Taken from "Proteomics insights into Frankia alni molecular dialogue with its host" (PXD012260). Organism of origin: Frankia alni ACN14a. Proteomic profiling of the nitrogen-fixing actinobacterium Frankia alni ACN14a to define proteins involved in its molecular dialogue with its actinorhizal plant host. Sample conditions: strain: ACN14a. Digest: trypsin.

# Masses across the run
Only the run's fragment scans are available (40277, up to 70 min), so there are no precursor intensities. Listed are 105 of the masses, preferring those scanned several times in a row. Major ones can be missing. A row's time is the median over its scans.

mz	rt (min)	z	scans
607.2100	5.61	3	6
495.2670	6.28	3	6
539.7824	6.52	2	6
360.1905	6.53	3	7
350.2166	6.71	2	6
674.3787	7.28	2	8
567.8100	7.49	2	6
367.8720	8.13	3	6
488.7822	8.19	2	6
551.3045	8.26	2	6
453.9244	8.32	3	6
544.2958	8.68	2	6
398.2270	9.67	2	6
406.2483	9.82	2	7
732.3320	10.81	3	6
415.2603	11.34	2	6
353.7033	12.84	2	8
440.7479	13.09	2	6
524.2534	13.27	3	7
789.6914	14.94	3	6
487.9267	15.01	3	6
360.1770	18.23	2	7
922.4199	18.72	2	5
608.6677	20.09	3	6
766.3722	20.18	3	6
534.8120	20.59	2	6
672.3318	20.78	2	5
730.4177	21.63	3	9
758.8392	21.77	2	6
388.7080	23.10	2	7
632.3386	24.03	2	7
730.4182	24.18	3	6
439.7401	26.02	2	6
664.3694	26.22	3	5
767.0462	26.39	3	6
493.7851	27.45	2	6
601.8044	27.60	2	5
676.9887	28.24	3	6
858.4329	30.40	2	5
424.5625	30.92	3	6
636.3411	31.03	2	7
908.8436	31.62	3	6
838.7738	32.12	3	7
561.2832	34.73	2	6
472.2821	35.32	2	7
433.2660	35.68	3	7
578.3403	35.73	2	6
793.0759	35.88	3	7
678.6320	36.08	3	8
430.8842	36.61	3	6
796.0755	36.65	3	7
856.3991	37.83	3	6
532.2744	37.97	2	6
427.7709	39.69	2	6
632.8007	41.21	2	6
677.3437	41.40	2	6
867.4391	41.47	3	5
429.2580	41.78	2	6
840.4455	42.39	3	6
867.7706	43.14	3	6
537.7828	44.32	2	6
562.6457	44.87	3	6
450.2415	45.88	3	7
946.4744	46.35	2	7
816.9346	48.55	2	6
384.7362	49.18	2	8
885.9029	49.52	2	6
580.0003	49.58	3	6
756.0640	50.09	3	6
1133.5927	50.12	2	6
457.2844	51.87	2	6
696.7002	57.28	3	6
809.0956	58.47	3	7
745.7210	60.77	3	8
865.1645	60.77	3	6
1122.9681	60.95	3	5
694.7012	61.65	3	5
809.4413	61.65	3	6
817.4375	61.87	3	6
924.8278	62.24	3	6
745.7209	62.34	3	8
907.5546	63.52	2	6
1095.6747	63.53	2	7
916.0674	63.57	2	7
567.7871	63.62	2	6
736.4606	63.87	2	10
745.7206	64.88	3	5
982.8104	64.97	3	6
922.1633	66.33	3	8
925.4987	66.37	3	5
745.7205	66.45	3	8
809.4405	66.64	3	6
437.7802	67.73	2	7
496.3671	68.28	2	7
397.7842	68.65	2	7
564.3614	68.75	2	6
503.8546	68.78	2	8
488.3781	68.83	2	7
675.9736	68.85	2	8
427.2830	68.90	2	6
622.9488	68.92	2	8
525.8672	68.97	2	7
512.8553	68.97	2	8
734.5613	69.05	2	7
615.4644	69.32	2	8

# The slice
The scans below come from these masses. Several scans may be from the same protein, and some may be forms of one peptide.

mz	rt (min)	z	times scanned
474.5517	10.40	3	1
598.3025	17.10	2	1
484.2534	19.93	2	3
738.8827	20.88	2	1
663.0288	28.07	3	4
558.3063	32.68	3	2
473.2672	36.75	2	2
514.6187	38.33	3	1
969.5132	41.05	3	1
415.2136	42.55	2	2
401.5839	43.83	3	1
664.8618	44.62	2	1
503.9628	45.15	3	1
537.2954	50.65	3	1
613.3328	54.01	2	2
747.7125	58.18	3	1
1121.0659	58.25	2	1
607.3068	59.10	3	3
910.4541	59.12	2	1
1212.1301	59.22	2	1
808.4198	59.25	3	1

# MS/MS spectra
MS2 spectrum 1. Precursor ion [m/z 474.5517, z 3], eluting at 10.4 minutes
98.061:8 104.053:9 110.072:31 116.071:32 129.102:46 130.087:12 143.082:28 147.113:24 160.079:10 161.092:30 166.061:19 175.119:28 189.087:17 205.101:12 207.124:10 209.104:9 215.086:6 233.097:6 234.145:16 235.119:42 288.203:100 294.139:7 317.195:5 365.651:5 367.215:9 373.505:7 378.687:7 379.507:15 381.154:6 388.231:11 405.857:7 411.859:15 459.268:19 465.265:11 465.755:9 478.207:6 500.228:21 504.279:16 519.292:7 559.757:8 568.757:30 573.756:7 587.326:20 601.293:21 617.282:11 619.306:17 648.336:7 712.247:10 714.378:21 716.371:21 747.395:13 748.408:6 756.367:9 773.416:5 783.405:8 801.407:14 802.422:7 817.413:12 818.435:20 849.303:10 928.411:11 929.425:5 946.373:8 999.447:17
Likeliest peptide: STPHAGDHDTDLR
Confidence: 99%
Runners-up: none
Source protein: Proline iminopeptidase (pip, Q0RT91)
Fragment assignments:
98.061 8 none
104.053 9 none
110.072 31 immonium H
116.071 32 none
129.102 46 none
130.087 12 none
143.082 28 none
147.113 24 none
160.079 10 none
161.092 30 a2
166.061 19 none
175.119 28 y1
189.087 17 b2
205.101 12 none
207.124 10 none
209.104 9 none
215.086 6 none
233.097 6 none
234.145 16 none
235.119 42 none
288.203 100 y2
294.139 7 none
317.195 5 none
365.651 5 none
367.215 9 none
373.505 7 none
378.687 7 y6++
379.507 15 y10+++
381.154 6 internal-HAGD
388.231 11 none
405.857 7 none
411.859 15 y11+++
459.268 19 none
465.265 11 none
465.755 9 none
478.207 6 internal-PHAGD
500.228 21 y9++
504.279 16 y4
519.292 7 none
559.757 8 y10-H2O++
568.757 30 y10++
573.756 7 none
587.326 20 none
601.293 21 y5-H2O
617.282 11 y11++
619.306 17 y5
648.336 7 none
712.247 10 none
714.378 21 none
716.371 21 none
747.395 13 none
748.408 6 none
756.367 9 y6
773.416 5 none
783.405 8 none
801.407 14 none
802.422 7 none
817.413 12 none
818.435 20 none
849.303 10 none
928.411 11 y8
929.425 5 none
946.373 8 none
999.447 17 y9

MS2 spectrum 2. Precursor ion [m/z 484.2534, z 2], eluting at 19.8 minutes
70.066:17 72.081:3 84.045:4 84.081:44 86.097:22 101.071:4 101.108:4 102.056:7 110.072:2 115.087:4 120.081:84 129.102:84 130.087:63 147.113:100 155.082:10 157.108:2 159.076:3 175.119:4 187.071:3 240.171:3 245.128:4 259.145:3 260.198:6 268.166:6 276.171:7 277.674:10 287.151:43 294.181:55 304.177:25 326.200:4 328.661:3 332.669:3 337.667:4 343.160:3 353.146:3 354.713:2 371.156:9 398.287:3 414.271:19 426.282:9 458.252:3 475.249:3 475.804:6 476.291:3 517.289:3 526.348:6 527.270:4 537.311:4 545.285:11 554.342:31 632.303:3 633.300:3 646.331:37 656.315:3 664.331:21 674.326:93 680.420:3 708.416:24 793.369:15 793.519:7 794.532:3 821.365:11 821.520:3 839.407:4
Likeliest peptide: FRPGSEFK
Confidence: 99%
Runners-up: none
Source protein: DNA-binding protein HU-beta, NS1 (HU-1) (hupB, Q0RDK9)
Fragment assignments:
70.066 17 immonium P
72.081 3 none
84.045 4 immonium E-H2O
84.081 44 immonium K-NH3
86.097 22 none
101.071 4 none
101.108 4 immonium K
102.056 7 immonium E
110.072 2 none
115.087 4 none
120.081 84 immonium F
129.102 84 y1-H2O
130.087 63 y1-NH3
147.113 100 y1
155.082 10 internal-PG
157.108 2 none
159.076 3 none
175.119 4 none
187.071 3 none
240.171 3 none
245.128 4 none
259.145 3 none
260.198 6 none
268.166 6 none
276.171 7 y2-H2O
277.674 10 none
287.151 43 b2-NH3
294.181 55 y2
304.177 25 b2
326.200 4 none
328.661 3 b6-H2O++
332.669 3 y6++
337.667 4 b6++
343.160 3 none
353.146 3 none
354.713 2 none
371.156 9 internal-PGSE
398.287 3 none
414.271 19 none
426.282 9 none
458.252 3 b4
475.249 3 prec-H2O++
475.804 6 none
476.291 3 none
517.289 3 a5
526.348 6 none
527.270 4 b5-H2O
537.311 4 none
545.285 11 b5
554.342 31 none
632.303 3 none
633.300 3 none
646.331 37 a6
656.315 3 b6-H2O
664.331 21 y6
674.326 93 b6
680.420 3 none
708.416 24 none
793.369 15 none
793.519 7 none
794.532 3 none
821.365 11 none
821.520 3 none
839.407 4 none

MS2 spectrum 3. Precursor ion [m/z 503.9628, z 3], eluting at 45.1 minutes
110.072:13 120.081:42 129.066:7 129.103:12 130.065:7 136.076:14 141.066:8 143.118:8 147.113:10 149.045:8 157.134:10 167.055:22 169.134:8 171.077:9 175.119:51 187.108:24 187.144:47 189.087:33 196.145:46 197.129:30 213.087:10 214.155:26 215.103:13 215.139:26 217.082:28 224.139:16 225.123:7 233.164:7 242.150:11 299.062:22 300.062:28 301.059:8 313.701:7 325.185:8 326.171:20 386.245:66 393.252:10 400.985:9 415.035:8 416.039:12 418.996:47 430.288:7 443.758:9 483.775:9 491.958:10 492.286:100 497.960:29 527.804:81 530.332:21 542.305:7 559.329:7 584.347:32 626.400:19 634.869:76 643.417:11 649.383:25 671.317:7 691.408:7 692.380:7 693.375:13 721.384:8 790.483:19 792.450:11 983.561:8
Likeliest peptide: QLTLAPDLVEVRR
Confidence: 99%
Runners-up: none
Source protein: Hypothetical zinc metalloprotease (FRAAL5773, Q0RDR1)
Fragment assignments:
110.072 13 none
120.081 42 none
129.066 7 none
129.103 12 none
130.065 7 none
136.076 14 none
141.066 8 none
143.118 8 none
147.113 10 none
149.045 8 none
157.134 10 none
167.055 22 none
169.134 8 none
171.077 9 none
175.119 51 y1
187.108 24 none
187.144 47 internal-LT-CO
189.087 33 none
196.145 46 none
197.129 30 internal-LT-H2O
213.087 10 internal-PD
214.155 26 a2
215.103 13 none
215.139 26 internal-LT
217.082 28 none
224.139 16 b2-H2O
225.123 7 b2-NH3
233.164 7 none
242.150 11 b2
299.062 22 none
300.062 28 none
301.059 8 none
313.701 7 none
325.185 8 b3-H2O
326.171 20 b3-NH3
386.245 66 y6++
393.252 10 none
400.985 9 none
415.035 8 none
416.039 12 none
418.996 47 none
430.288 7 y3
443.758 9 y7++
483.775 9 y8-NH3++
491.958 10 none
492.286 100 y8++
497.960 29 prec-H2O+++
527.804 81 y9++
530.332 21 none
542.305 7 y4-NH3
559.329 7 y4
584.347 32 y10++
626.400 19 none
634.869 76 y11++
643.417 11 none
649.383 25 none
671.317 7 none
691.408 7 y12++
692.380 7 none
693.375 13 none
721.384 8 b7-H2O
790.483 19 none
792.450 11 none
983.561 8 y8

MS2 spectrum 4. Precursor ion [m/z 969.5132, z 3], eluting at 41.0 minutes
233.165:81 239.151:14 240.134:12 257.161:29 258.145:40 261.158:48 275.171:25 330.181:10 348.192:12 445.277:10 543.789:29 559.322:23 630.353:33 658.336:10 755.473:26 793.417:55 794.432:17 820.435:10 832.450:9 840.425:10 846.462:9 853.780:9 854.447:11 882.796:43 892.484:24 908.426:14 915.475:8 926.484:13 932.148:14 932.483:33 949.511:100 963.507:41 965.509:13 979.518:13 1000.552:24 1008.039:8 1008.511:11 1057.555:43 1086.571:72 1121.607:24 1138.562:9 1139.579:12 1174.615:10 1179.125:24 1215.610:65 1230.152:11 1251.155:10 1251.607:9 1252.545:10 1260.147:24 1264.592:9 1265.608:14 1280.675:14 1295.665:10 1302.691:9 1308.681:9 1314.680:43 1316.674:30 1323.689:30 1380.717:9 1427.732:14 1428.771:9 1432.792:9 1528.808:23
Likeliest peptide: LFSTTDKDTQKLTLVEHGVYANGLQK
Confidence: 99%
Runners-up: none
Source protein: Bacterial bifunctional deaminase-reductase C-terminal domain-containing protein (FRAAL4173, Q0RI56)
Fragment assignments:
233.165 81 a2
239.151 14 none
240.134 12 none
257.161 29 y2-H2O
258.145 40 y2-NH3
261.158 48 b2
275.171 25 y2
330.181 10 b3-H2O
348.192 12 b3
445.277 10 y4
543.789 29 y10++
559.322 23 y5
630.353 33 y6
658.336 10 none
755.473 26 none
793.417 55 b7
794.432 17 none
820.435 10 none
832.450 9 none
840.425 10 none
846.462 9 b15++
853.780 9 y23+++
854.447 11 none
882.796 43 y24+++
892.484 24 y8
908.426 14 b8
915.475 8 none
926.484 13 none
932.148 14 none
932.483 33 y9-NH3
949.511 100 y9
963.507 41 prec-H2O+++
965.509 13 none
979.518 13 b17++
1000.552 24 none
1008.039 8 b18++
1008.511 11 none
1057.555 43 b19++
1086.571 72 y10
1121.607 24 y20++
1138.562 9 none
1139.579 12 none
1174.615 10 b21++
1179.125 24 y21++
1215.610 65 y11
1230.152 11 none
1251.155 10 b23-H2O++
1251.607 9 b23-NH3++
1252.545 10 none
1260.147 24 b23++
1264.592 9 none
1265.608 14 none
1280.675 14 none
1295.665 10 none
1302.691 9 none
1308.681 9 none
1314.680 43 y12
1316.674 30 b24++
1323.689 30 y24++
1380.717 9 b25++
1427.732 14 none
1428.771 9 none
1432.792 9 none
1528.808 23 y14

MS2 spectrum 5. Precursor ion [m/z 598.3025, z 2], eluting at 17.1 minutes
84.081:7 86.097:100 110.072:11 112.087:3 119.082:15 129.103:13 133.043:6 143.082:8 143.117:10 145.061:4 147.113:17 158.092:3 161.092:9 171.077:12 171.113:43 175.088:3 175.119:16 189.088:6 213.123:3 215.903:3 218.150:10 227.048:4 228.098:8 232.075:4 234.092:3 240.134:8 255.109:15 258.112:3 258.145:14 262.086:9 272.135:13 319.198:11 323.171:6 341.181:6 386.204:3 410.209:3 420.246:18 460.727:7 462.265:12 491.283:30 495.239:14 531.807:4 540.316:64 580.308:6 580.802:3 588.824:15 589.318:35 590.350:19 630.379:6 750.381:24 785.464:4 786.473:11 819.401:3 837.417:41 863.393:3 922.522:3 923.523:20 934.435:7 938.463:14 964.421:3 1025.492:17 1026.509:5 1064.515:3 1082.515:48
Likeliest peptide: IGSTSC(cam)VATTAK
Confidence: 99%
Runners-up: none
Source protein: Hypothetical zinc metalloprotease (FRAAL5773, Q0RDR1)
Fragment assignments:
84.081 7 immonium K-NH3
86.097 100 immonium L/I
110.072 11 none
112.087 3 none
119.082 15 none
129.103 13 y1-H2O
133.043 6 immonium C(cam)
143.082 8 none
143.117 10 a2
145.061 4 internal-GS
147.113 17 y1
158.092 3 none
161.092 9 internal-ST-CO
171.077 12 internal-ST-H2O
171.113 43 b2
175.088 3 none
175.119 16 none
189.088 6 internal-ST
213.123 3 none
215.903 3 none
218.150 10 y2
227.048 4 none
228.098 8 none
232.075 4 none
234.092 3 none
240.134 8 b3-H2O
255.109 15 none
258.112 3 none
258.145 14 b3
262.086 9 none
272.135 13 none
319.198 11 y3
323.171 6 none
341.181 6 b4-H2O
386.204 3 none
410.209 3 y8-H2O++
420.246 18 y4
460.727 7 y9-H2O++
462.265 12 none
491.283 30 y5
495.239 14 none
531.807 4 none
540.316 64 none
580.308 6 none
580.802 3 none
588.824 15 none
589.318 35 none
590.350 19 y6
630.379 6 none
750.381 24 y7
785.464 4 none
786.473 11 none
819.401 3 y8-H2O
837.417 41 y8
863.393 3 none
922.522 3 none
923.523 20 none
934.435 7 none
938.463 14 y9
964.421 3 none
1025.492 17 y10
1026.509 5 none
1064.515 3 none
1082.515 48 y11

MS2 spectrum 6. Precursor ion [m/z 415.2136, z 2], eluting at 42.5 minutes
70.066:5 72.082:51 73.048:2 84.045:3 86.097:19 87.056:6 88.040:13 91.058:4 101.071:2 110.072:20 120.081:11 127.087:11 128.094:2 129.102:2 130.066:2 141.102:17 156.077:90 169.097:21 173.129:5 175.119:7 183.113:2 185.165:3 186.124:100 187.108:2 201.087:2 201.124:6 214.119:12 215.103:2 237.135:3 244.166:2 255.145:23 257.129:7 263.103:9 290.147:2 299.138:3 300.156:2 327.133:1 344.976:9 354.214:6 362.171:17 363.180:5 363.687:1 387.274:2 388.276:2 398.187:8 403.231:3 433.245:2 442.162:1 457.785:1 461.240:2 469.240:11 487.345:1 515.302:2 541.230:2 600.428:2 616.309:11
Likeliest peptide: NVFDVVH
Confidence: 99%
Runners-up: none
Source protein: Bacterial bifunctional deaminase-reductase C-terminal domain-containing protein (FRAAL4173, Q0RI56)
Fragment assignments:
70.066 5 none
72.082 51 immonium V
73.048 2 none
84.045 3 none
86.097 19 none
87.056 6 a1
88.040 13 immonium D
91.058 4 none
101.071 2 none
110.072 20 immonium H
120.081 11 immonium F
127.087 11 none
128.094 2 none
129.102 2 none
130.066 2 none
141.102 17 none
156.077 90 y1
169.097 21 none
173.129 5 none
175.119 7 none
183.113 2 none
185.165 3 none
186.124 100 a2
187.108 2 internal-DV-CO
201.087 2 none
201.124 6 none
214.119 12 b2
215.103 2 internal-DV
237.135 3 y2-H2O
244.166 2 none
255.145 23 y2
257.129 7 none
263.103 9 internal-FD
290.147 2 none
299.138 3 none
300.156 2 none
327.133 1 none
344.976 9 none
354.214 6 y3
362.171 17 internal-VFD
363.180 5 none
363.687 1 none
387.274 2 none
388.276 2 none
398.187 8 none
403.231 3 none
433.245 2 none
442.162 1 none
457.785 1 none
461.240 2 internal-VFDV
469.240 11 y4
487.345 1 none
515.302 2 none
541.230 2 none
600.428 2 none
616.309 11 y5

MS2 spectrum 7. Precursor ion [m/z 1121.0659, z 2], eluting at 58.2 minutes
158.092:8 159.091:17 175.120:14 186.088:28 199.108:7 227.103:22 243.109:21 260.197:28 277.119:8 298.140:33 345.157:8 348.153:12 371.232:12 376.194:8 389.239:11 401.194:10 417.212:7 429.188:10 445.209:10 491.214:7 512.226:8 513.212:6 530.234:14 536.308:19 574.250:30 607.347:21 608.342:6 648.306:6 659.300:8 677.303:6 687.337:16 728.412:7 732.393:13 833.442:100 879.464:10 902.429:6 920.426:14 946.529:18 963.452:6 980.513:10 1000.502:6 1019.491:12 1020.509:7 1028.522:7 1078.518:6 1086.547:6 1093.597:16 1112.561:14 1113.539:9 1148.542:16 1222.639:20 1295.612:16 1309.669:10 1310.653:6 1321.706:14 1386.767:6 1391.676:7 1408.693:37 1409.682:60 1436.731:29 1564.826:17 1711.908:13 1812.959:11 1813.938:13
Likeliest peptide: NAGWTFKDVEFLPEAFEIK
Confidence: 99%
Runners-up: none
Source protein: Bacterial bifunctional deaminase-reductase C-terminal domain-containing protein (FRAAL4173, Q0RI56)
Fragment assignments:
158.092 8 a2
159.091 17 immonium W
175.120 14 none
186.088 28 b2
199.108 7 internal-PE-CO
227.103 22 internal-PE
243.109 21 b3
260.197 28 y2
277.119 8 internal-EF
298.140 33 internal-PEA
345.157 8 internal-GWT
348.153 12 none
371.232 12 y3-H2O
376.194 8 none
389.239 11 y3
401.194 10 a4
417.212 7 none
429.188 10 b4
445.209 10 internal-PEAF
491.214 7 internal-DVEF
512.226 8 b5-H2O
513.212 6 b5-NH3
530.234 14 b5
536.308 19 y4
574.250 30 internal-PEAFE
607.347 21 y5
608.342 6 none
648.306 6 b11++
659.300 8 b6-H2O
677.303 6 b6
687.337 16 internal-PEAFEI
728.412 7 none
732.393 13 none
833.442 100 y7
879.464 10 none
902.429 6 b8-H2O
920.426 14 b8
946.529 18 y8
963.452 6 none
980.513 10 none
1000.502 6 none
1019.491 12 b9
1020.509 7 none
1028.522 7 y17++
1078.518 6 none
1086.547 6 none
1093.597 16 y9
1112.561 14 prec-NH3++
1113.539 9 none
1148.542 16 b10
1222.639 20 y10
1295.612 16 b11
1309.669 10 none
1310.653 6 none
1321.706 14 y11
1386.767 6 none
1391.676 7 b12-NH3
1408.693 37 b12
1409.682 60 none
1436.731 29 y12
1564.826 17 y13
1711.908 13 y14
1812.959 11 y15
1813.938 13 none

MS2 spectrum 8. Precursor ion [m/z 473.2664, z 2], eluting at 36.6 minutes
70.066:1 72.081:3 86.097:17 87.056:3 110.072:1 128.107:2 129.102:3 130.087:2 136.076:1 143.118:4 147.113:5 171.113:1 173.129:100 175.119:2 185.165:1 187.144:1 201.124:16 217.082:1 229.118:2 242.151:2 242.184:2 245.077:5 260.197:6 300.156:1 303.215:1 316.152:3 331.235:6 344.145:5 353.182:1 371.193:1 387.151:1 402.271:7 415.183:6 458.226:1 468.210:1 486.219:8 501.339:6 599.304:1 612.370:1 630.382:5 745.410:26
Likeliest peptide: SLDEVAALK
Confidence: 99%
Runners-up: none
Source protein: Bacterial bifunctional deaminase-reductase C-terminal domain-containing protein (FRAAL4173, Q0RI56)
Fragment assignments:
70.066 1 none
72.081 3 immonium V
86.097 17 immonium L/I
87.056 3 none
110.072 1 none
128.107 2 none
129.102 3 y1-H2O
130.087 2 y1-NH3
136.076 1 none
143.118 4 internal-VA-CO
147.113 5 y1
171.113 1 internal-VA
173.129 100 a2
175.119 2 none
185.165 1 none
187.144 1 none
201.124 16 b2
217.082 1 internal-DE-CO
229.118 2 internal-LD
242.151 2 internal-VAA
242.184 2 none
245.077 5 internal-DE
260.197 6 y2
300.156 1 internal-EVA
303.215 1 none
316.152 3 b3
331.235 6 y3
344.145 5 internal-DEV
353.182 1 none
371.193 1 internal-EVAA
387.151 1 none
402.271 7 y4
415.183 6 internal-DEVA
458.226 1 none
468.210 1 none
486.219 8 none
501.339 6 y5
599.304 1 none
612.370 1 y6-H2O
630.382 5 y6
745.410 26 y7

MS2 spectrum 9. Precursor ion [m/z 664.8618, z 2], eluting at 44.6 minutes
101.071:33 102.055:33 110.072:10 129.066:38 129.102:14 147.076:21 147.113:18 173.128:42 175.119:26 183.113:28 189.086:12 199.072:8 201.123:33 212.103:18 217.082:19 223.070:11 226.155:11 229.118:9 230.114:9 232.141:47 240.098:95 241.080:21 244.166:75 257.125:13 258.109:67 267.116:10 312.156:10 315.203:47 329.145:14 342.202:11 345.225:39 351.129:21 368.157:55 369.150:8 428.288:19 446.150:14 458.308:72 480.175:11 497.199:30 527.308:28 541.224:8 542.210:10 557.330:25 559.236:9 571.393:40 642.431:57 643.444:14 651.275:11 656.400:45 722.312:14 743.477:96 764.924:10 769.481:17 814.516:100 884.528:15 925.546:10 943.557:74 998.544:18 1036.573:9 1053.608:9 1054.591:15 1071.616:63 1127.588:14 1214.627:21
Likeliest peptide: EQQEATAILLGR
Confidence: 99%
Runners-up: none
Source protein: Bacterial bifunctional deaminase-reductase C-terminal domain-containing protein (FRAAL4173, Q0RI56)
Fragment assignments:
101.071 33 immonium Q
102.055 33 a1
110.072 10 none
129.066 38 none
129.102 14 none
147.076 21 none
147.113 18 none
173.128 42 none
175.119 26 y1
183.113 28 none
189.086 12 none
199.072 8 none
201.123 33 none
212.103 18 none
217.082 19 none
223.070 11 none
226.155 11 none
229.118 9 none
230.114 9 a2
232.141 47 y2
240.098 95 b2-H2O
241.080 21 b2-NH3
244.166 75 none
257.125 13 internal-QQ
258.109 67 b2
267.116 10 none
312.156 10 none
315.203 47 none
329.145 14 internal-QEA
342.202 11 none
345.225 39 y3
351.129 21 none
368.157 55 b3-H2O
369.150 8 none
428.288 19 none
446.150 14 none
458.308 72 y4
480.175 11 none
497.199 30 b4-H2O
527.308 28 y10-H2O++
541.224 8 none
542.210 10 none
557.330 25 none
559.236 9 none
571.393 40 y5
642.431 57 y6
643.444 14 none
651.275 11 none
656.400 45 none
722.312 14 none
743.477 96 y7
764.924 10 none
769.481 17 none
814.516 100 y8
884.528 15 none
925.546 10 y9-H2O
943.557 74 y9
998.544 18 none
1036.573 9 none
1053.608 9 y10-H2O
1054.591 15 y10-NH3
1071.616 63 y10
1127.588 14 none
1214.627 21 none
Probable co-eluting peptide: ISENDIVEIAPK (2+, m/z 664.36): y1 147.113, b2 201.123, y2 244.166, y3 315.203, y4 428.288, y5 557.330, b5 559.236, y6 656.400, y7 769.481, y10 1127.588, y11 1214.627

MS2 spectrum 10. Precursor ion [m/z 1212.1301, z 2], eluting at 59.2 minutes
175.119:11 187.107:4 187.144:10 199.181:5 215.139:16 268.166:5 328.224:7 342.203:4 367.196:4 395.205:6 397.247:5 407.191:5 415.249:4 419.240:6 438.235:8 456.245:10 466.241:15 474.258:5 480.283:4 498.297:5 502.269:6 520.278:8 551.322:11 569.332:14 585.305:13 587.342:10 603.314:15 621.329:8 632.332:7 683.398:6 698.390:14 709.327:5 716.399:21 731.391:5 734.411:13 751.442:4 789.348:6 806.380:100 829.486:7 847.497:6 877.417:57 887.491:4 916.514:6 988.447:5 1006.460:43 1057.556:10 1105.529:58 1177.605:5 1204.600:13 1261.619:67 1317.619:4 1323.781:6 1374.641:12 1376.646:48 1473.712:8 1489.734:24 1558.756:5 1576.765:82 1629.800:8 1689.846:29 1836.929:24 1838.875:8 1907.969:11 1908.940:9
Likeliest peptide: TLISTAFISLDGVVEAPGGEAGYR
Confidence: 99%
Runners-up: none
Source protein: Bacterial bifunctional deaminase-reductase C-terminal domain-containing protein (FRAAL4173, Q0RI56)
Fragment assignments:
175.119 11 y1
187.107 4 none
187.144 10 a2
199.181 5 none
215.139 16 b2
268.166 5 none
328.224 7 b3
342.203 4 none
367.196 4 none
395.205 6 y3
397.247 5 b4-H2O
407.191 5 internal-STAF
415.249 4 none
419.240 6 none
438.235 8 none
456.245 10 none
466.241 15 y4
474.258 5 none
480.283 4 none
498.297 5 b5-H2O
502.269 6 none
520.278 8 none
551.322 11 none
569.332 14 b6-H2O
585.305 13 none
587.342 10 b6
603.314 15 none
621.329 8 none
632.332 7 none
683.398 6 none
698.390 14 none
709.327 5 y7
716.399 21 b7-H2O
731.391 5 none
734.411 13 b7
751.442 4 none
789.348 6 y8-NH3
806.380 100 y8
829.486 7 b8-H2O
847.497 6 b8
877.417 57 y9
887.491 4 none
916.514 6 b9-H2O
988.447 5 y10-H2O
1006.460 43 y10
1057.556 10 none
1105.529 58 y11
1177.605 5 none
1204.600 13 y12
1261.619 67 y13
1317.619 4 none
1323.781 6 none
1374.641 12 none
1376.646 48 y14
1473.712 8 none
1489.734 24 y15
1558.756 5 y16-H2O
1576.765 82 y16
1629.800 8 none
1689.846 29 y17
1836.929 24 y18
1838.875 8 none
1907.969 11 none
1908.940 9 none

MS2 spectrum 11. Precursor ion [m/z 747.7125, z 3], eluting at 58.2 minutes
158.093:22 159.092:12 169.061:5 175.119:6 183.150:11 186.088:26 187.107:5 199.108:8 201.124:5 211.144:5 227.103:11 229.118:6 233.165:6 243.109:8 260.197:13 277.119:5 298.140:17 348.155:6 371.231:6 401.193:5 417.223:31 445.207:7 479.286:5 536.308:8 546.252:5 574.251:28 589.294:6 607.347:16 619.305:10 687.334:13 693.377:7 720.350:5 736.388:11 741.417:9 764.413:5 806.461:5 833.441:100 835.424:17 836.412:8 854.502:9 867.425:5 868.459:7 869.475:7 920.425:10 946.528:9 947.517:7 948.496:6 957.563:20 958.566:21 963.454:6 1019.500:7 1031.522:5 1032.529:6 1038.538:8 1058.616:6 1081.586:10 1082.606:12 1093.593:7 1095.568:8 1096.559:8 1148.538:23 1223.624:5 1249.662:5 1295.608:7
Same neutral mass as scan 7, in a different charge state and at about the same time. Recurring here: scan 7's b10, b11, y2, y4, y5, y7, y8 and y9.
Likeliest peptide: NAGWTFKDVEFLPEAFEIK
Confidence: 99%
Runners-up: none
Source protein: Bacterial bifunctional deaminase-reductase C-terminal domain-containing protein (FRAAL4173, Q0RI56)
Fragment assignments:
158.093 22 a2
159.092 12 immonium W
169.061 5 b2-NH3
175.119 6 none
183.150 11 internal-LP-CO
186.088 26 b2
187.107 5 none
199.108 8 internal-PE-CO
201.124 5 internal-VE-CO
211.144 5 internal-LP
227.103 11 internal-PE
229.118 6 internal-VE
233.165 6 none
243.109 8 b3
260.197 13 y2
277.119 5 internal-EF
298.140 17 internal-PEA
348.155 6 internal-EAF
371.231 6 y3-H2O
401.193 5 none
417.223 31 y7++
445.207 7 internal-PEAF
479.286 5 none
536.308 8 y4
546.252 5 none
574.251 28 internal-PEAFE
589.294 6 none
607.347 16 y5
619.305 10 none
687.334 13 internal-PEAFEI
693.377 7 none
720.350 5 none
736.388 11 y6
741.417 9 none
764.413 5 none
806.461 5 none
833.441 100 y7
835.424 17 none
836.412 8 none
854.502 9 none
867.425 5 none
868.459 7 none
869.475 7 none
920.425 10 b8
946.528 9 y8
947.517 7 none
948.496 6 none
957.563 20 none
958.566 21 none
963.454 6 none
1019.500 7 b9
1031.522 5 none
1032.529 6 none
1038.538 8 none
1058.616 6 none
1081.586 10 none
1082.606 12 none
1093.593 7 y9
1095.568 8 none
1096.559 8 none
1148.538 23 b10
1223.624 5 none
1249.662 5 none
1295.608 7 b11
Probable co-eluting peptide: GEVKDVLLLDVTPLSLGIETK (3+, m/z 747.10): b7 741.417, b8 854.502, y9 957.563, y10 1058.616, b10 1082.606

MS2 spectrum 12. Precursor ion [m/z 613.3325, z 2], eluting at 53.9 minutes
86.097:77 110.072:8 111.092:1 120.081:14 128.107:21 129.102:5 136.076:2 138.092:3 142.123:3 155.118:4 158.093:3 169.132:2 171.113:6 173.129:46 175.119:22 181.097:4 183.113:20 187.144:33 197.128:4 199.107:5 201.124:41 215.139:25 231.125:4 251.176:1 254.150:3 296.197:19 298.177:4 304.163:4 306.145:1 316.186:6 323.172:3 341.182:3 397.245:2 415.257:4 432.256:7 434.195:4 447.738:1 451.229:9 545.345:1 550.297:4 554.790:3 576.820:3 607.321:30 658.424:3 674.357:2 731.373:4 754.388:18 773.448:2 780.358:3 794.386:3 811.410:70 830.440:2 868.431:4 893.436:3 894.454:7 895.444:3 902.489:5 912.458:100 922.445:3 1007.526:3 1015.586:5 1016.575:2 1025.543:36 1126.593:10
Likeliest peptide: VTITGFGVFER
Confidence: 99%
Runners-up: none
Source protein: DNA-binding protein HU-beta, NS1 (HU-1) (hupB, Q0RDK9)
Fragment assignments:
86.097 77 immonium L/I
110.072 8 none
111.092 1 none
120.081 14 immonium F
128.107 21 none
129.102 5 none
136.076 2 none
138.092 3 none
142.123 3 none
155.118 4 none
158.093 3 y1-NH3
169.132 2 none
171.113 6 none
173.129 46 a2
175.119 22 y1
181.097 4 none
183.113 20 b2-H2O
187.144 33 internal-TI-CO
197.128 4 internal-TI-H2O
199.107 5 none
201.124 41 b2
215.139 25 internal-TI
231.125 4 none
251.176 1 none
254.150 3 none
296.197 19 b3-H2O
298.177 4 internal-TIT-H2O
304.163 4 y2
306.145 1 internal-TGF
316.186 6 internal-TIT
323.172 3 none
341.182 3 none
397.245 2 b4-H2O
415.257 4 b4
432.256 7 none
434.195 4 none
447.738 1 none
451.229 9 y3
545.345 1 none
550.297 4 y4
554.790 3 y10-H2O++
576.820 3 none
607.321 30 y5
658.424 3 none
674.357 2 none
731.373 4 none
754.388 18 y6
773.448 2 none
780.358 3 none
794.386 3 y7-NH3
811.410 70 y7
830.440 2 none
868.431 4 none
893.436 3 none
894.454 7 y8-H2O
895.444 3 none
902.489 5 none
912.458 100 y8
922.445 3 none
1007.526 3 y9-H2O
1015.586 5 none
1016.575 2 none
1025.543 36 y9
1126.593 10 y10

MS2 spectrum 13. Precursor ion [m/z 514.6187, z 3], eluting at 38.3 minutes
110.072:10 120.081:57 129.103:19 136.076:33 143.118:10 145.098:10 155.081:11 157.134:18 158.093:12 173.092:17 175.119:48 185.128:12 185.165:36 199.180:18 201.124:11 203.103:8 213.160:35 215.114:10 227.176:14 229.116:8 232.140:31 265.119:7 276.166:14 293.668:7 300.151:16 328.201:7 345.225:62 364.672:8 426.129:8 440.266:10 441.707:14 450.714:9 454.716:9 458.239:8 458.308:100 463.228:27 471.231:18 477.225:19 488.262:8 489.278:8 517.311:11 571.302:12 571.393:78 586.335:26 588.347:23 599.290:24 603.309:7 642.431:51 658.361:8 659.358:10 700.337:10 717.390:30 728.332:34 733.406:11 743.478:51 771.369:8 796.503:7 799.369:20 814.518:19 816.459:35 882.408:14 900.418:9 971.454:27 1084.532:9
Relative to scan 9, the neutral mass is about 213.13 Da heavier. Shared peaks include scan 9's y1, y2, y3, y4, y5, y6, y7 and y8. Shifted by that mass: that scan's b2 to 471.231 (b4 here).
Likeliest peptide: GREQQEATAILLGR
Confidence: 99%
Runners-up: none
Source protein: Bacterial bifunctional deaminase-reductase C-terminal domain-containing protein (FRAAL4173, Q0RI56)
Fragment assignments:
110.072 10 none
120.081 57 none
129.103 19 none
136.076 33 none
143.118 10 none
145.098 10 internal-AT-CO
155.081 11 internal-AT-H2O
157.134 18 internal-AI-CO
158.093 12 y1-NH3
173.092 17 internal-AT
175.119 48 y1
185.128 12 internal-AI
185.165 36 none
199.180 18 internal-IL-CO
201.124 11 none
203.103 8 none
213.160 35 none
215.114 10 y2-NH3
227.176 14 internal-IL
229.116 8 none
232.140 31 y2
265.119 7 none
276.166 14 none
293.668 7 none
300.151 16 b5++
328.201 7 y3-NH3
345.225 62 y3
364.672 8 b6++
426.129 8 none
440.266 10 none
441.707 14 b8-H2O++
450.714 9 b8++
454.716 9 none
458.239 8 none
458.308 100 y4
463.228 27 none
471.231 18 b4
477.225 19 b9-H2O++
488.262 8 none
489.278 8 none
517.311 11 none
571.302 12 none
571.393 78 y5
586.335 26 none
588.347 23 none
599.290 24 b5
603.309 7 none
642.431 51 y6
658.361 8 none
659.358 10 none
700.337 10 a6
717.390 30 none
728.332 34 b6
733.406 11 none
743.478 51 y7
771.369 8 a7
796.503 7 y8-H2O
799.369 20 b7
814.518 19 y8
816.459 35 none
882.408 14 b8-H2O
900.418 9 b8
971.454 27 b9
1084.532 9 b10
Probable co-eluting peptide: VLVEAAITGR (2+, m/z 514.81): b2 213.160, y5 517.311, y6 588.347, y7 717.390, y8 816.459

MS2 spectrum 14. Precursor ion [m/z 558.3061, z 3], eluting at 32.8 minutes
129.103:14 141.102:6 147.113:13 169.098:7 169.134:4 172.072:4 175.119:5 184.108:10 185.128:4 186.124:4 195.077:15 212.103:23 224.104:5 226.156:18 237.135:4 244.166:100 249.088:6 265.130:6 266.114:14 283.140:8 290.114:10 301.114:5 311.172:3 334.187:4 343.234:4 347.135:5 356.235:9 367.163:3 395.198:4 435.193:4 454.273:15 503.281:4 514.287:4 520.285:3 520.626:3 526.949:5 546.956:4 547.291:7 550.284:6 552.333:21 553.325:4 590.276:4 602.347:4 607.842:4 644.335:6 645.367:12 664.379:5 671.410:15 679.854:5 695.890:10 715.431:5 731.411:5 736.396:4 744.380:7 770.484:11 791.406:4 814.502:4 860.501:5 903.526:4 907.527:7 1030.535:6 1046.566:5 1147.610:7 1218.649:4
Likeliest peptide: NPATGEPVHVAASVVPK
Confidence: 99%
Runners-up: none
Source protein: DNA-binding protein HU-beta, NS1 (HU-1) (hupB, Q0RDK9)
Fragment assignments:
129.103 14 y1-H2O
141.102 6 internal-PA-CO
147.113 13 y1
169.098 7 internal-PA
169.134 4 none
172.072 4 none
175.119 5 none
184.108 10 a2
185.128 4 none
186.124 4 none
195.077 15 b2-NH3
212.103 23 b2
224.104 5 none
226.156 18 y2-H2O
237.135 4 internal-VH
244.166 100 y2
249.088 6 none
265.130 6 b3-H2O
266.114 14 b3-NH3
283.140 8 b3
290.114 10 none
301.114 5 none
311.172 3 none
334.187 4 internal-PVH
343.234 4 y3
347.135 5 none
356.235 9 none
367.163 3 b4-NH3
395.198 4 none
435.193 4 none
454.273 15 y9++
503.281 4 none
514.287 4 none
520.285 3 none
520.626 3 none
526.949 5 none
546.956 4 none
547.291 7 none
550.284 6 none
552.333 21 y11++
553.325 4 none
590.276 4 none
602.347 4 none
607.842 4 none
644.335 6 none
645.367 12 y13++
664.379 5 none
671.410 15 y7
679.854 5 none
695.890 10 y14++
715.431 5 none
731.411 5 y15++
736.396 4 none
744.380 7 none
770.484 11 y8
791.406 4 none
814.502 4 none
860.501 5 none
903.526 4 none
907.527 7 none
1030.535 6 none
1046.566 5 none
1147.610 7 none
1218.649 4 none
Probable co-eluting peptide: NGEVLVGEVAK (2+, m/z 557.81): b2 172.072, b3 301.114, y5 503.281, y6 602.347, y7 715.431, y8 814.502

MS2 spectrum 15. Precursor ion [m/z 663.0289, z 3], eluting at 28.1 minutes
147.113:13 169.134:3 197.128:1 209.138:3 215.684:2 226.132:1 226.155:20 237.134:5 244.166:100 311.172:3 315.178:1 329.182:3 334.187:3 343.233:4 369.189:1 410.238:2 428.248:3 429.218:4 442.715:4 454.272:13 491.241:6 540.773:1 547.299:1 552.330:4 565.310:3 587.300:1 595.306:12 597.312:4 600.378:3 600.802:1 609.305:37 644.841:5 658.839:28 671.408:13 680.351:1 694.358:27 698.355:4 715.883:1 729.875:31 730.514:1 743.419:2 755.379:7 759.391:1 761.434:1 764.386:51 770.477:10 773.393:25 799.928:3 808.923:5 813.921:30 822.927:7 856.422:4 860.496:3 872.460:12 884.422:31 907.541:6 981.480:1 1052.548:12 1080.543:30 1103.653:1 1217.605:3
Relative to scan 14, the neutral mass is about 314.17 Da heavier. Shared peaks include that scan's y1, y2, y3, y7, y8, y9++ and y11++. Moved by the same mass: that scan's b3 to 597.312 (b6 here).
Likeliest peptide: TGRNPATGEPVHVAASVVPK
Confidence: 99%
Runners-up: none
Source protein: DNA-binding protein HU-beta, NS1 (HU-1) (hupB, Q0RDK9)
Fragment assignments:
147.113 13 y1
169.134 3 internal-PV-CO
197.128 1 internal-PV
209.138 3 internal-VH-CO
215.684 2 none
226.132 1 none
226.155 20 y2-H2O
237.134 5 internal-VH
244.166 100 y2
311.172 3 none
315.178 1 b3
329.182 3 internal-VAAS
334.187 3 internal-PVH
343.233 4 y3
369.189 1 b8-H2O++
410.238 2 none
428.248 3 none
429.218 4 b4
442.715 4 b9++
454.272 13 y9++
491.241 6 b10++
540.773 1 b11++
547.299 1 none
552.330 4 y11++
565.310 3 none
587.300 1 none
595.306 12 none
597.312 4 b6
600.378 3 y6
600.802 1 none
609.305 37 b12++
644.841 5 none
658.839 28 b13++
671.408 13 y7
680.351 1 b7-H2O
694.358 27 b14++
698.355 4 b7
715.883 1 none
729.875 31 b15++
730.514 1 none
743.419 2 none
755.379 7 b8
759.391 1 none
761.434 1 none
764.386 51 b16-H2O++
770.477 10 y8
773.393 25 b16++
799.928 3 none
808.923 5 none
813.921 30 b17-H2O++
822.927 7 b17++
856.422 4 a9
860.496 3 none
872.460 12 b18++
884.422 31 b9
907.541 6 y9
981.480 1 b10
1052.548 12 a11
1080.543 30 b11
1103.653 1 y11
1217.605 3 b12

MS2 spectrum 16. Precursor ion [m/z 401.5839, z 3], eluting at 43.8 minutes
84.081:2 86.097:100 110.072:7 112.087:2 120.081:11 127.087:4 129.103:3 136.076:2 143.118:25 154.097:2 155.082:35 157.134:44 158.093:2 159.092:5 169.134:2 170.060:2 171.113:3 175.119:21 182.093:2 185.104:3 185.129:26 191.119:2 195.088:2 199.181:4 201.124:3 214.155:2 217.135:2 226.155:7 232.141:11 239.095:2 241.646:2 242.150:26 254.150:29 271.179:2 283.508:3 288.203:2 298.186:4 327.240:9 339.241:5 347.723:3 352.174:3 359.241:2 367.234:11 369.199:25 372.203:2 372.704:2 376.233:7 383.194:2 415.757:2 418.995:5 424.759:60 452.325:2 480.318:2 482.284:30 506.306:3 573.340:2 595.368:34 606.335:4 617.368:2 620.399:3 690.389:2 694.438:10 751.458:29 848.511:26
Likeliest peptide: LAGIPGVLIHGR
Confidence: 99%
Runners-up: none
Source protein: Proline iminopeptidase (pip, Q0RT91)
Fragment assignments:
84.081 2 none
86.097 100 immonium L/I
110.072 7 immonium H
112.087 2 immonium R-NH3
120.081 11 none
127.087 4 internal-PG-CO
129.103 3 none
136.076 2 none
143.118 25 internal-GI-CO
154.097 2 none
155.082 35 internal-PG
157.134 44 a2
158.093 2 y1-NH3
159.092 5 none
169.134 2 none
170.060 2 none
171.113 3 internal-GI
175.119 21 y1
182.093 2 none
185.104 3 y3++
185.129 26 b2
191.119 2 none
195.088 2 internal-HG
199.181 4 none
201.124 3 none
214.155 2 a3
217.135 2 none
226.155 7 none
232.141 11 y2
239.095 2 none
241.646 2 y4++
242.150 26 b3
254.150 29 internal-PGV
271.179 2 none
283.508 3 none
288.203 2 none
298.186 4 y5++
327.240 9 none
339.241 5 none
347.723 3 y6++
352.174 3 y3-NH3
359.241 2 none
367.234 11 internal-IPGV
369.199 25 y3
372.203 2 none
372.704 2 none
376.233 7 y7++
383.194 2 none
415.757 2 none
418.995 5 none
424.759 60 y8++
452.325 2 none
480.318 2 internal-PGVLI
482.284 30 y4
506.306 3 none
573.340 2 none
595.368 34 y5
606.335 4 none
617.368 2 none
620.399 3 none
690.389 2 none
694.438 10 y6
751.458 29 y7
848.511 26 y8

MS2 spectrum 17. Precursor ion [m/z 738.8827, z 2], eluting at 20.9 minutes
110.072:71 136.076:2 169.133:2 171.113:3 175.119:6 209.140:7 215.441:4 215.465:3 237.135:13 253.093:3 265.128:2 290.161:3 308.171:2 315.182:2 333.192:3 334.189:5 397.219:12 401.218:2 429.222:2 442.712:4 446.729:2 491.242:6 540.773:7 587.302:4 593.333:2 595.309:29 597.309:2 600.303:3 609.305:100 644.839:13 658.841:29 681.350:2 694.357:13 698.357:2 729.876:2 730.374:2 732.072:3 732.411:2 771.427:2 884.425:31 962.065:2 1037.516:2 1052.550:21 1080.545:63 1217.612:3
Against scan 15, the neutral mass is about 510.31 Da lighter. Shared peaks include scan 15's b9++, b10++, b11, b11++, b12, b12++, b13++ and b14++. Shifted by that mass: that scan's y9 to 397.219 (y4 here), y11 to 593.333 (y6 here).
Likeliest peptide: TGRNPATGEPVHVAA
Confidence: 99%
Runners-up: none
Source protein: DNA-binding protein HU-beta, NS1 (HU-1) (hupB, Q0RDK9)
Fragment assignments:
110.072 71 immonium H
136.076 2 none
169.133 2 none
171.113 3 internal-VA
175.119 6 none
209.140 7 internal-VH-CO
215.441 4 none
215.465 3 none
237.135 13 internal-VH
253.093 3 none
265.128 2 none
290.161 3 none
308.171 2 internal-HVA
315.182 2 b3
333.192 3 none
334.189 5 internal-PVH
397.219 12 y4
401.218 2 none
429.222 2 b4
442.712 4 b9++
446.729 2 none
491.242 6 b10++
540.773 7 b11++
587.302 4 none
593.333 2 y6
595.309 29 none
597.309 2 b6
600.303 3 b12-H2O++
609.305 100 b12++
644.839 13 none
658.841 29 b13++
681.350 2 none
694.357 13 b14++
698.357 2 b7
729.876 2 prec-H2O++
730.374 2 prec-NH3++
732.072 3 none
732.411 2 none
771.427 2 none
884.425 31 b9
962.065 2 none
1037.516 2 none
1052.550 21 a11
1080.545 63 b11
1217.612 3 b12

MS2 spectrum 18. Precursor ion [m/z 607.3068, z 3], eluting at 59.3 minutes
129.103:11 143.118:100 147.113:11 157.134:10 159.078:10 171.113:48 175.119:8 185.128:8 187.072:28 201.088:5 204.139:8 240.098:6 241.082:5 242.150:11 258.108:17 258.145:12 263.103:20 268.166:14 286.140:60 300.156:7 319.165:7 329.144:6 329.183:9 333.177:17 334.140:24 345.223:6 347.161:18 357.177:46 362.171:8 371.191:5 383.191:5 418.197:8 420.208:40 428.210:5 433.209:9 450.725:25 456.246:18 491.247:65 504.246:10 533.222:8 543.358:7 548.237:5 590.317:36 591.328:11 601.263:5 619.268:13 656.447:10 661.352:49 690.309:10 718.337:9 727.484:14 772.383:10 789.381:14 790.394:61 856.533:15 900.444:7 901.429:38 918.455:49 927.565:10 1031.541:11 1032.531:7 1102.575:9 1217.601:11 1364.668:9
Likeliest peptide: AVDAVFDAIQEAVASGEK
Confidence: 99%
Runners-up: none
Source protein: DNA-binding protein HU-beta, NS1 (HU-1) (hupB, Q0RDK9)
Fragment assignments:
129.103 11 y1-H2O
143.118 100 a2
147.113 11 y1
157.134 10 internal-AI-CO
159.078 10 internal-AS
171.113 48 b2
175.119 8 none
185.128 8 internal-AI
187.072 28 internal-DA
201.088 5 internal-EA
204.139 8 none
240.098 6 internal-QE-H2O
241.082 5 none
242.150 11 internal-IQ
258.108 17 internal-QE
258.145 12 a3
263.103 20 internal-FD
268.166 14 none
286.140 60 b3
300.156 7 internal-DAI
319.165 7 none
329.144 6 internal-QEA
329.183 9 a4
333.177 17 y3
334.140 24 internal-FDA
345.223 6 none
347.161 18 none
357.177 46 b4
362.171 8 internal-VFD
371.191 5 internal-IQE
383.191 5 none
418.197 8 none
420.208 40 y4
428.210 5 none
433.209 9 internal-DAVF
450.725 25 y9-H2O++
456.246 18 b5
491.247 65 y5
504.246 10 none
533.222 8 none
543.358 7 none
548.237 5 none
590.317 36 y6
591.328 11 none
601.263 5 none
619.268 13 none
656.447 10 none
661.352 49 y7
690.309 10 none
718.337 9 b7
727.484 14 none
772.383 10 y8-H2O
789.381 14 b8
790.394 61 y8
856.533 15 none
900.444 7 y9-H2O
901.429 38 y9-NH3
918.455 49 y9
927.565 10 none
1031.541 11 y10
1032.531 7 none
1102.575 9 y11
1217.601 11 y12
1364.668 9 y13

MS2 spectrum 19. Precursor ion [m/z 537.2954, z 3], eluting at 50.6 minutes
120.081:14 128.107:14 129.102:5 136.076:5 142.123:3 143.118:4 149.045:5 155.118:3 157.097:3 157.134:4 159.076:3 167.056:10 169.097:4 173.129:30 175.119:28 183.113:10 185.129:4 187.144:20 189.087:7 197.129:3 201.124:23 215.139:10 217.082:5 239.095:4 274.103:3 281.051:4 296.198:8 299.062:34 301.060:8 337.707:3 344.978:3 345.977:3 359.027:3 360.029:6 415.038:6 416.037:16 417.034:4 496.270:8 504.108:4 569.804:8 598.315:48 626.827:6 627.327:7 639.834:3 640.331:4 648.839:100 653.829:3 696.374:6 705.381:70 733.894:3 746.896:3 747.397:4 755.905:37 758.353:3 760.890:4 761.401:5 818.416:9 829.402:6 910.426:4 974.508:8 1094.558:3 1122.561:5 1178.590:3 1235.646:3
Likeliest peptide: VTITGFGVFERVER
Confidence: 99%
Runners-up: none
Source protein: DNA-binding protein HU-beta, NS1 (HU-1) (hupB, Q0RDK9)
Fragment assignments:
120.081 14 immonium F
128.107 14 none
129.102 5 internal-GV-CO
136.076 5 none
142.123 3 none
143.118 4 none
149.045 5 none
155.118 3 none
157.097 3 internal-GV
157.134 4 none
159.076 3 internal-TG
167.056 10 none
169.097 4 none
173.129 30 a2
175.119 28 y1
183.113 10 b2-H2O
185.129 4 none
187.144 20 internal-TI-CO
189.087 7 none
197.129 3 internal-TI-H2O
201.124 23 b2
215.139 10 internal-TI
217.082 5 none
239.095 4 none
274.103 3 none
281.051 4 none
296.198 8 b3-H2O
299.062 34 none
301.060 8 none
337.707 3 none
344.978 3 none
345.977 3 none
359.027 3 none
360.029 6 none
415.038 6 none
416.037 16 none
417.034 4 none
496.270 8 y8++
504.108 4 none
569.804 8 y9++
598.315 48 y10++
626.827 6 none
627.327 7 none
639.834 3 y11-H2O++
640.331 4 y11-NH3++
648.839 100 y11++
653.829 3 none
696.374 6 y12-H2O++
705.381 70 y12++
733.894 3 none
746.896 3 y13-H2O++
747.397 4 y13-NH3++
755.905 37 y13++
758.353 3 none
760.890 4 none
761.401 5 none
818.416 9 y6-NH3
829.402 6 none
910.426 4 none
974.508 8 y8-NH3
1094.558 3 none
1122.561 5 none
1178.590 3 y10-NH3
1235.646 3 none

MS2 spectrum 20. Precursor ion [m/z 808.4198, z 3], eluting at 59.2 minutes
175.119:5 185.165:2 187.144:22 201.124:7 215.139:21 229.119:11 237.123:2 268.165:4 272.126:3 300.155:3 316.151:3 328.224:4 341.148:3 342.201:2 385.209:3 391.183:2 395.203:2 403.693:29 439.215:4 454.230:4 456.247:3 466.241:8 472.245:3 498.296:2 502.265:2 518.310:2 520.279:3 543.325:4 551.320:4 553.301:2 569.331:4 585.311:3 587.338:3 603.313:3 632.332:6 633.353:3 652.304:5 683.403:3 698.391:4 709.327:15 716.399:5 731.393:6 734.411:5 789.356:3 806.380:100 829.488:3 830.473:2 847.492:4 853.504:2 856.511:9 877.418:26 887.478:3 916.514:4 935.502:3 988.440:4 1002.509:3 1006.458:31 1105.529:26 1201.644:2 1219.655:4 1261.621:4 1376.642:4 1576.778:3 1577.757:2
Same neutral mass as scan 10, at another charge and at about the same time. The peaks in common include scan 10's y7, y8, y9, y10, y11, y13, y14 and y16.
Likeliest peptide: TLISTAFISLDGVVEAPGGEAGYR
Confidence: 99%
Runners-up: none
Source protein: Bacterial bifunctional deaminase-reductase C-terminal domain-containing protein (FRAAL4173, Q0RI56)
Fragment assignments:
175.119 5 y1
185.165 2 none
187.144 22 a2
201.124 7 internal-IS
215.139 21 b2
229.119 11 internal-LD
237.123 2 none
268.165 4 none
272.126 3 internal-DGV
300.155 3 internal-VEA
316.151 3 internal-SLD
328.224 4 b3
341.148 3 internal-PGGE
342.201 2 none
385.209 3 internal-LDGV
391.183 2 none
395.203 2 y3
403.693 29 y8++
439.215 4 y9++
454.230 4 none
456.247 3 none
466.241 8 y4
472.245 3 none
498.296 2 b5-H2O
502.265 2 none
518.310 2 none
520.279 3 none
543.325 4 none
551.320 4 none
553.301 2 none
569.331 4 b6-H2O
585.311 3 none
587.338 3 b6
603.313 3 none
632.332 6 none
633.353 3 none
652.304 5 y6
683.403 3 none
698.391 4 none
709.327 15 y7
716.399 5 b7-H2O
731.393 6 none
734.411 5 b7
789.356 3 y8-NH3
806.380 100 y8
829.488 3 b8-H2O
830.473 2 none
847.492 4 b8
853.504 2 none
856.511 9 none
877.418 26 y9
887.478 3 none
916.514 4 b9-H2O
935.502 3 none
988.440 4 y10-H2O
1002.509 3 none
1006.458 31 y10
1105.529 26 y11
1201.644 2 b12-H2O
1219.655 4 b12
1261.621 4 y13
1376.642 4 y14
1576.778 3 y16
1577.757 2 none

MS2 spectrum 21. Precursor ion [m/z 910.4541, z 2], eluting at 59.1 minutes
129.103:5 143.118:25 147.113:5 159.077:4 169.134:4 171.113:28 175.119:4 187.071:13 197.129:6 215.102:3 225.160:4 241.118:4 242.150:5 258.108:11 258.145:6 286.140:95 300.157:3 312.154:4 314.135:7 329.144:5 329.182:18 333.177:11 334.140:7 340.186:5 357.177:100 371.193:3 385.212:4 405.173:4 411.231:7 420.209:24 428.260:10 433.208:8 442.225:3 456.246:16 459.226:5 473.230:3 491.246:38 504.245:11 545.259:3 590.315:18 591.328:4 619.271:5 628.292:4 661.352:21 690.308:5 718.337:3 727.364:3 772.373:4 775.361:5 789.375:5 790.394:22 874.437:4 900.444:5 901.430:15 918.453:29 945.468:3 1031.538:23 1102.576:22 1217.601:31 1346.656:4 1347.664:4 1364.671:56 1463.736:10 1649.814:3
Same neutral mass as scan 18, at another charge and at about the same time. The peaks in common include scan 18's y6, y7, y8, y9, y10, y11, y12 and y13.
Likeliest peptide: AVDAVFDAIQEAVASGEK
Confidence: 99%
Runners-up: none
Source protein: DNA-binding protein HU-beta, NS1 (HU-1) (hupB, Q0RDK9)
Fragment assignments:
129.103 5 y1-H2O
143.118 25 a2
147.113 5 y1
159.077 4 internal-AS
169.134 4 none
171.113 28 b2
175.119 4 none
187.071 13 internal-DA
197.129 6 none
215.102 3 internal-VD
225.160 4 none
241.118 4 none
242.150 5 internal-IQ
258.108 11 internal-QE
258.145 6 a3
286.140 95 b3
300.157 3 internal-DAI
312.154 4 none
314.135 7 none
329.144 5 internal-QEA
329.182 18 a4
333.177 11 y3
334.140 7 internal-FDA
340.186 5 none
357.177 100 b4
371.193 3 internal-IQE
385.212 4 none
405.173 4 none
411.231 7 none
420.209 24 y4
428.260 10 none
433.208 8 internal-DAVF
442.225 3 none
456.246 16 b5
459.226 5 none
473.230 3 none
491.246 38 y5
504.245 11 none
545.259 3 none
590.315 18 y6
591.328 4 none
619.271 5 none
628.292 4 none
661.352 21 y7
690.308 5 none
718.337 3 b7
727.364 3 none
772.373 4 none
775.361 5 none
789.375 5 b8
790.394 22 y8
874.437 4 none
900.444 5 y9-H2O
901.430 15 y9-NH3
918.453 29 y9
945.468 3 none
1031.538 23 y10
1102.576 22 y11
1217.601 31 y12
1346.656 4 y13-H2O
1347.664 4 y13-H2O isotope
1364.671 56 y13
1463.736 10 y14
1649.814 3 y16

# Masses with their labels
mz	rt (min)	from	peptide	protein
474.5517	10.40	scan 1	STPHAGDHDTDLR	pip
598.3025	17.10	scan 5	IGSTSC(cam)VATTAK	Hypothetical zinc metalloprotease (Q0RDR1)
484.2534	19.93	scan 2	FRPGSEFK	hupB
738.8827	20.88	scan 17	TGRNPATGEPVHVAA	hupB
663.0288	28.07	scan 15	TGRNPATGEPVHVAASVVPK	hupB
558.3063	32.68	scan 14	NPATGEPVHVAASVVPK	hupB
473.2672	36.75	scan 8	SLDEVAALK	Bacterial bifunctional deaminase-reductase C-terminal domain-containing protein (Q0RI56)
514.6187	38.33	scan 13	GREQQEATAILLGR	Bacterial bifunctional deaminase-reductase C-terminal domain-containing protein (Q0RI56)
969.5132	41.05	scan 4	LFSTTDKDTQKLTLVEHGVYANGLQK	Bacterial bifunctional deaminase-reductase C-terminal domain-containing protein (Q0RI56)
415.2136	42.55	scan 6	NVFDVVH	Bacterial bifunctional deaminase-reductase C-terminal domain-containing protein (Q0RI56)
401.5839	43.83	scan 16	LAGIPGVLIHGR	pip
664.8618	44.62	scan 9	EQQEATAILLGR	Bacterial bifunctional deaminase-reductase C-terminal domain-containing protein (Q0RI56)
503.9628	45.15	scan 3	QLTLAPDLVEVRR	Hypothetical zinc metalloprotease (Q0RDR1)
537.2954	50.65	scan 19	VTITGFGVFERVER	hupB
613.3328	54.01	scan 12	VTITGFGVFER	hupB
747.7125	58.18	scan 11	NAGWTFKDVEFLPEAFEIK	Bacterial bifunctional deaminase-reductase C-terminal domain-containing protein (Q0RI56)
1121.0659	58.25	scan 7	NAGWTFKDVEFLPEAFEIK	Bacterial bifunctional deaminase-reductase C-terminal domain-containing protein (Q0RI56)
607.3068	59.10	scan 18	AVDAVFDAIQEAVASGEK	hupB
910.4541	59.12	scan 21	AVDAVFDAIQEAVASGEK	hupB
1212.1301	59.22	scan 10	TLISTAFISLDGVVEAPGGEAGYR	Bacterial bifunctional deaminase-reductase C-terminal domain-containing protein (Q0RI56)
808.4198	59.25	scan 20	TLISTAFISLDGVVEAPGGEAGYR	Bacterial bifunctional deaminase-reductase C-terminal domain-containing protein (Q0RI56)

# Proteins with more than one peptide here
- Scans 1 and 16: 2 peptides of Proline iminopeptidase (pip, Q0RT91). These scans cover residues 74-86 and 258-269 of its 317 residues.
- Scans 2, 12, 14, 15, 17, 18, 19 and 21: 7 peptides of DNA-binding protein HU-beta, NS1 (HU-1) (hupB, Q0RDK9). These scans cover residues 24-55 and 59-86 of its 94 residues.
- Scans 3 and 5: 2 peptides of Hypothetical zinc metalloprotease (FRAAL5773, Q0RDR1). These scans cover residues 140-151 and 205-217 of its 403 residues.
- Scans 4, 6, 7, 8, 9, 10, 11, 13 and 20: 7 peptides of Bacterial bifunctional deaminase-reductase C-terminal domain-containing protein (FRAAL4173, Q0RI56). These scans cover residues 3-59, 107-115 and 158-190 of its 190 residues.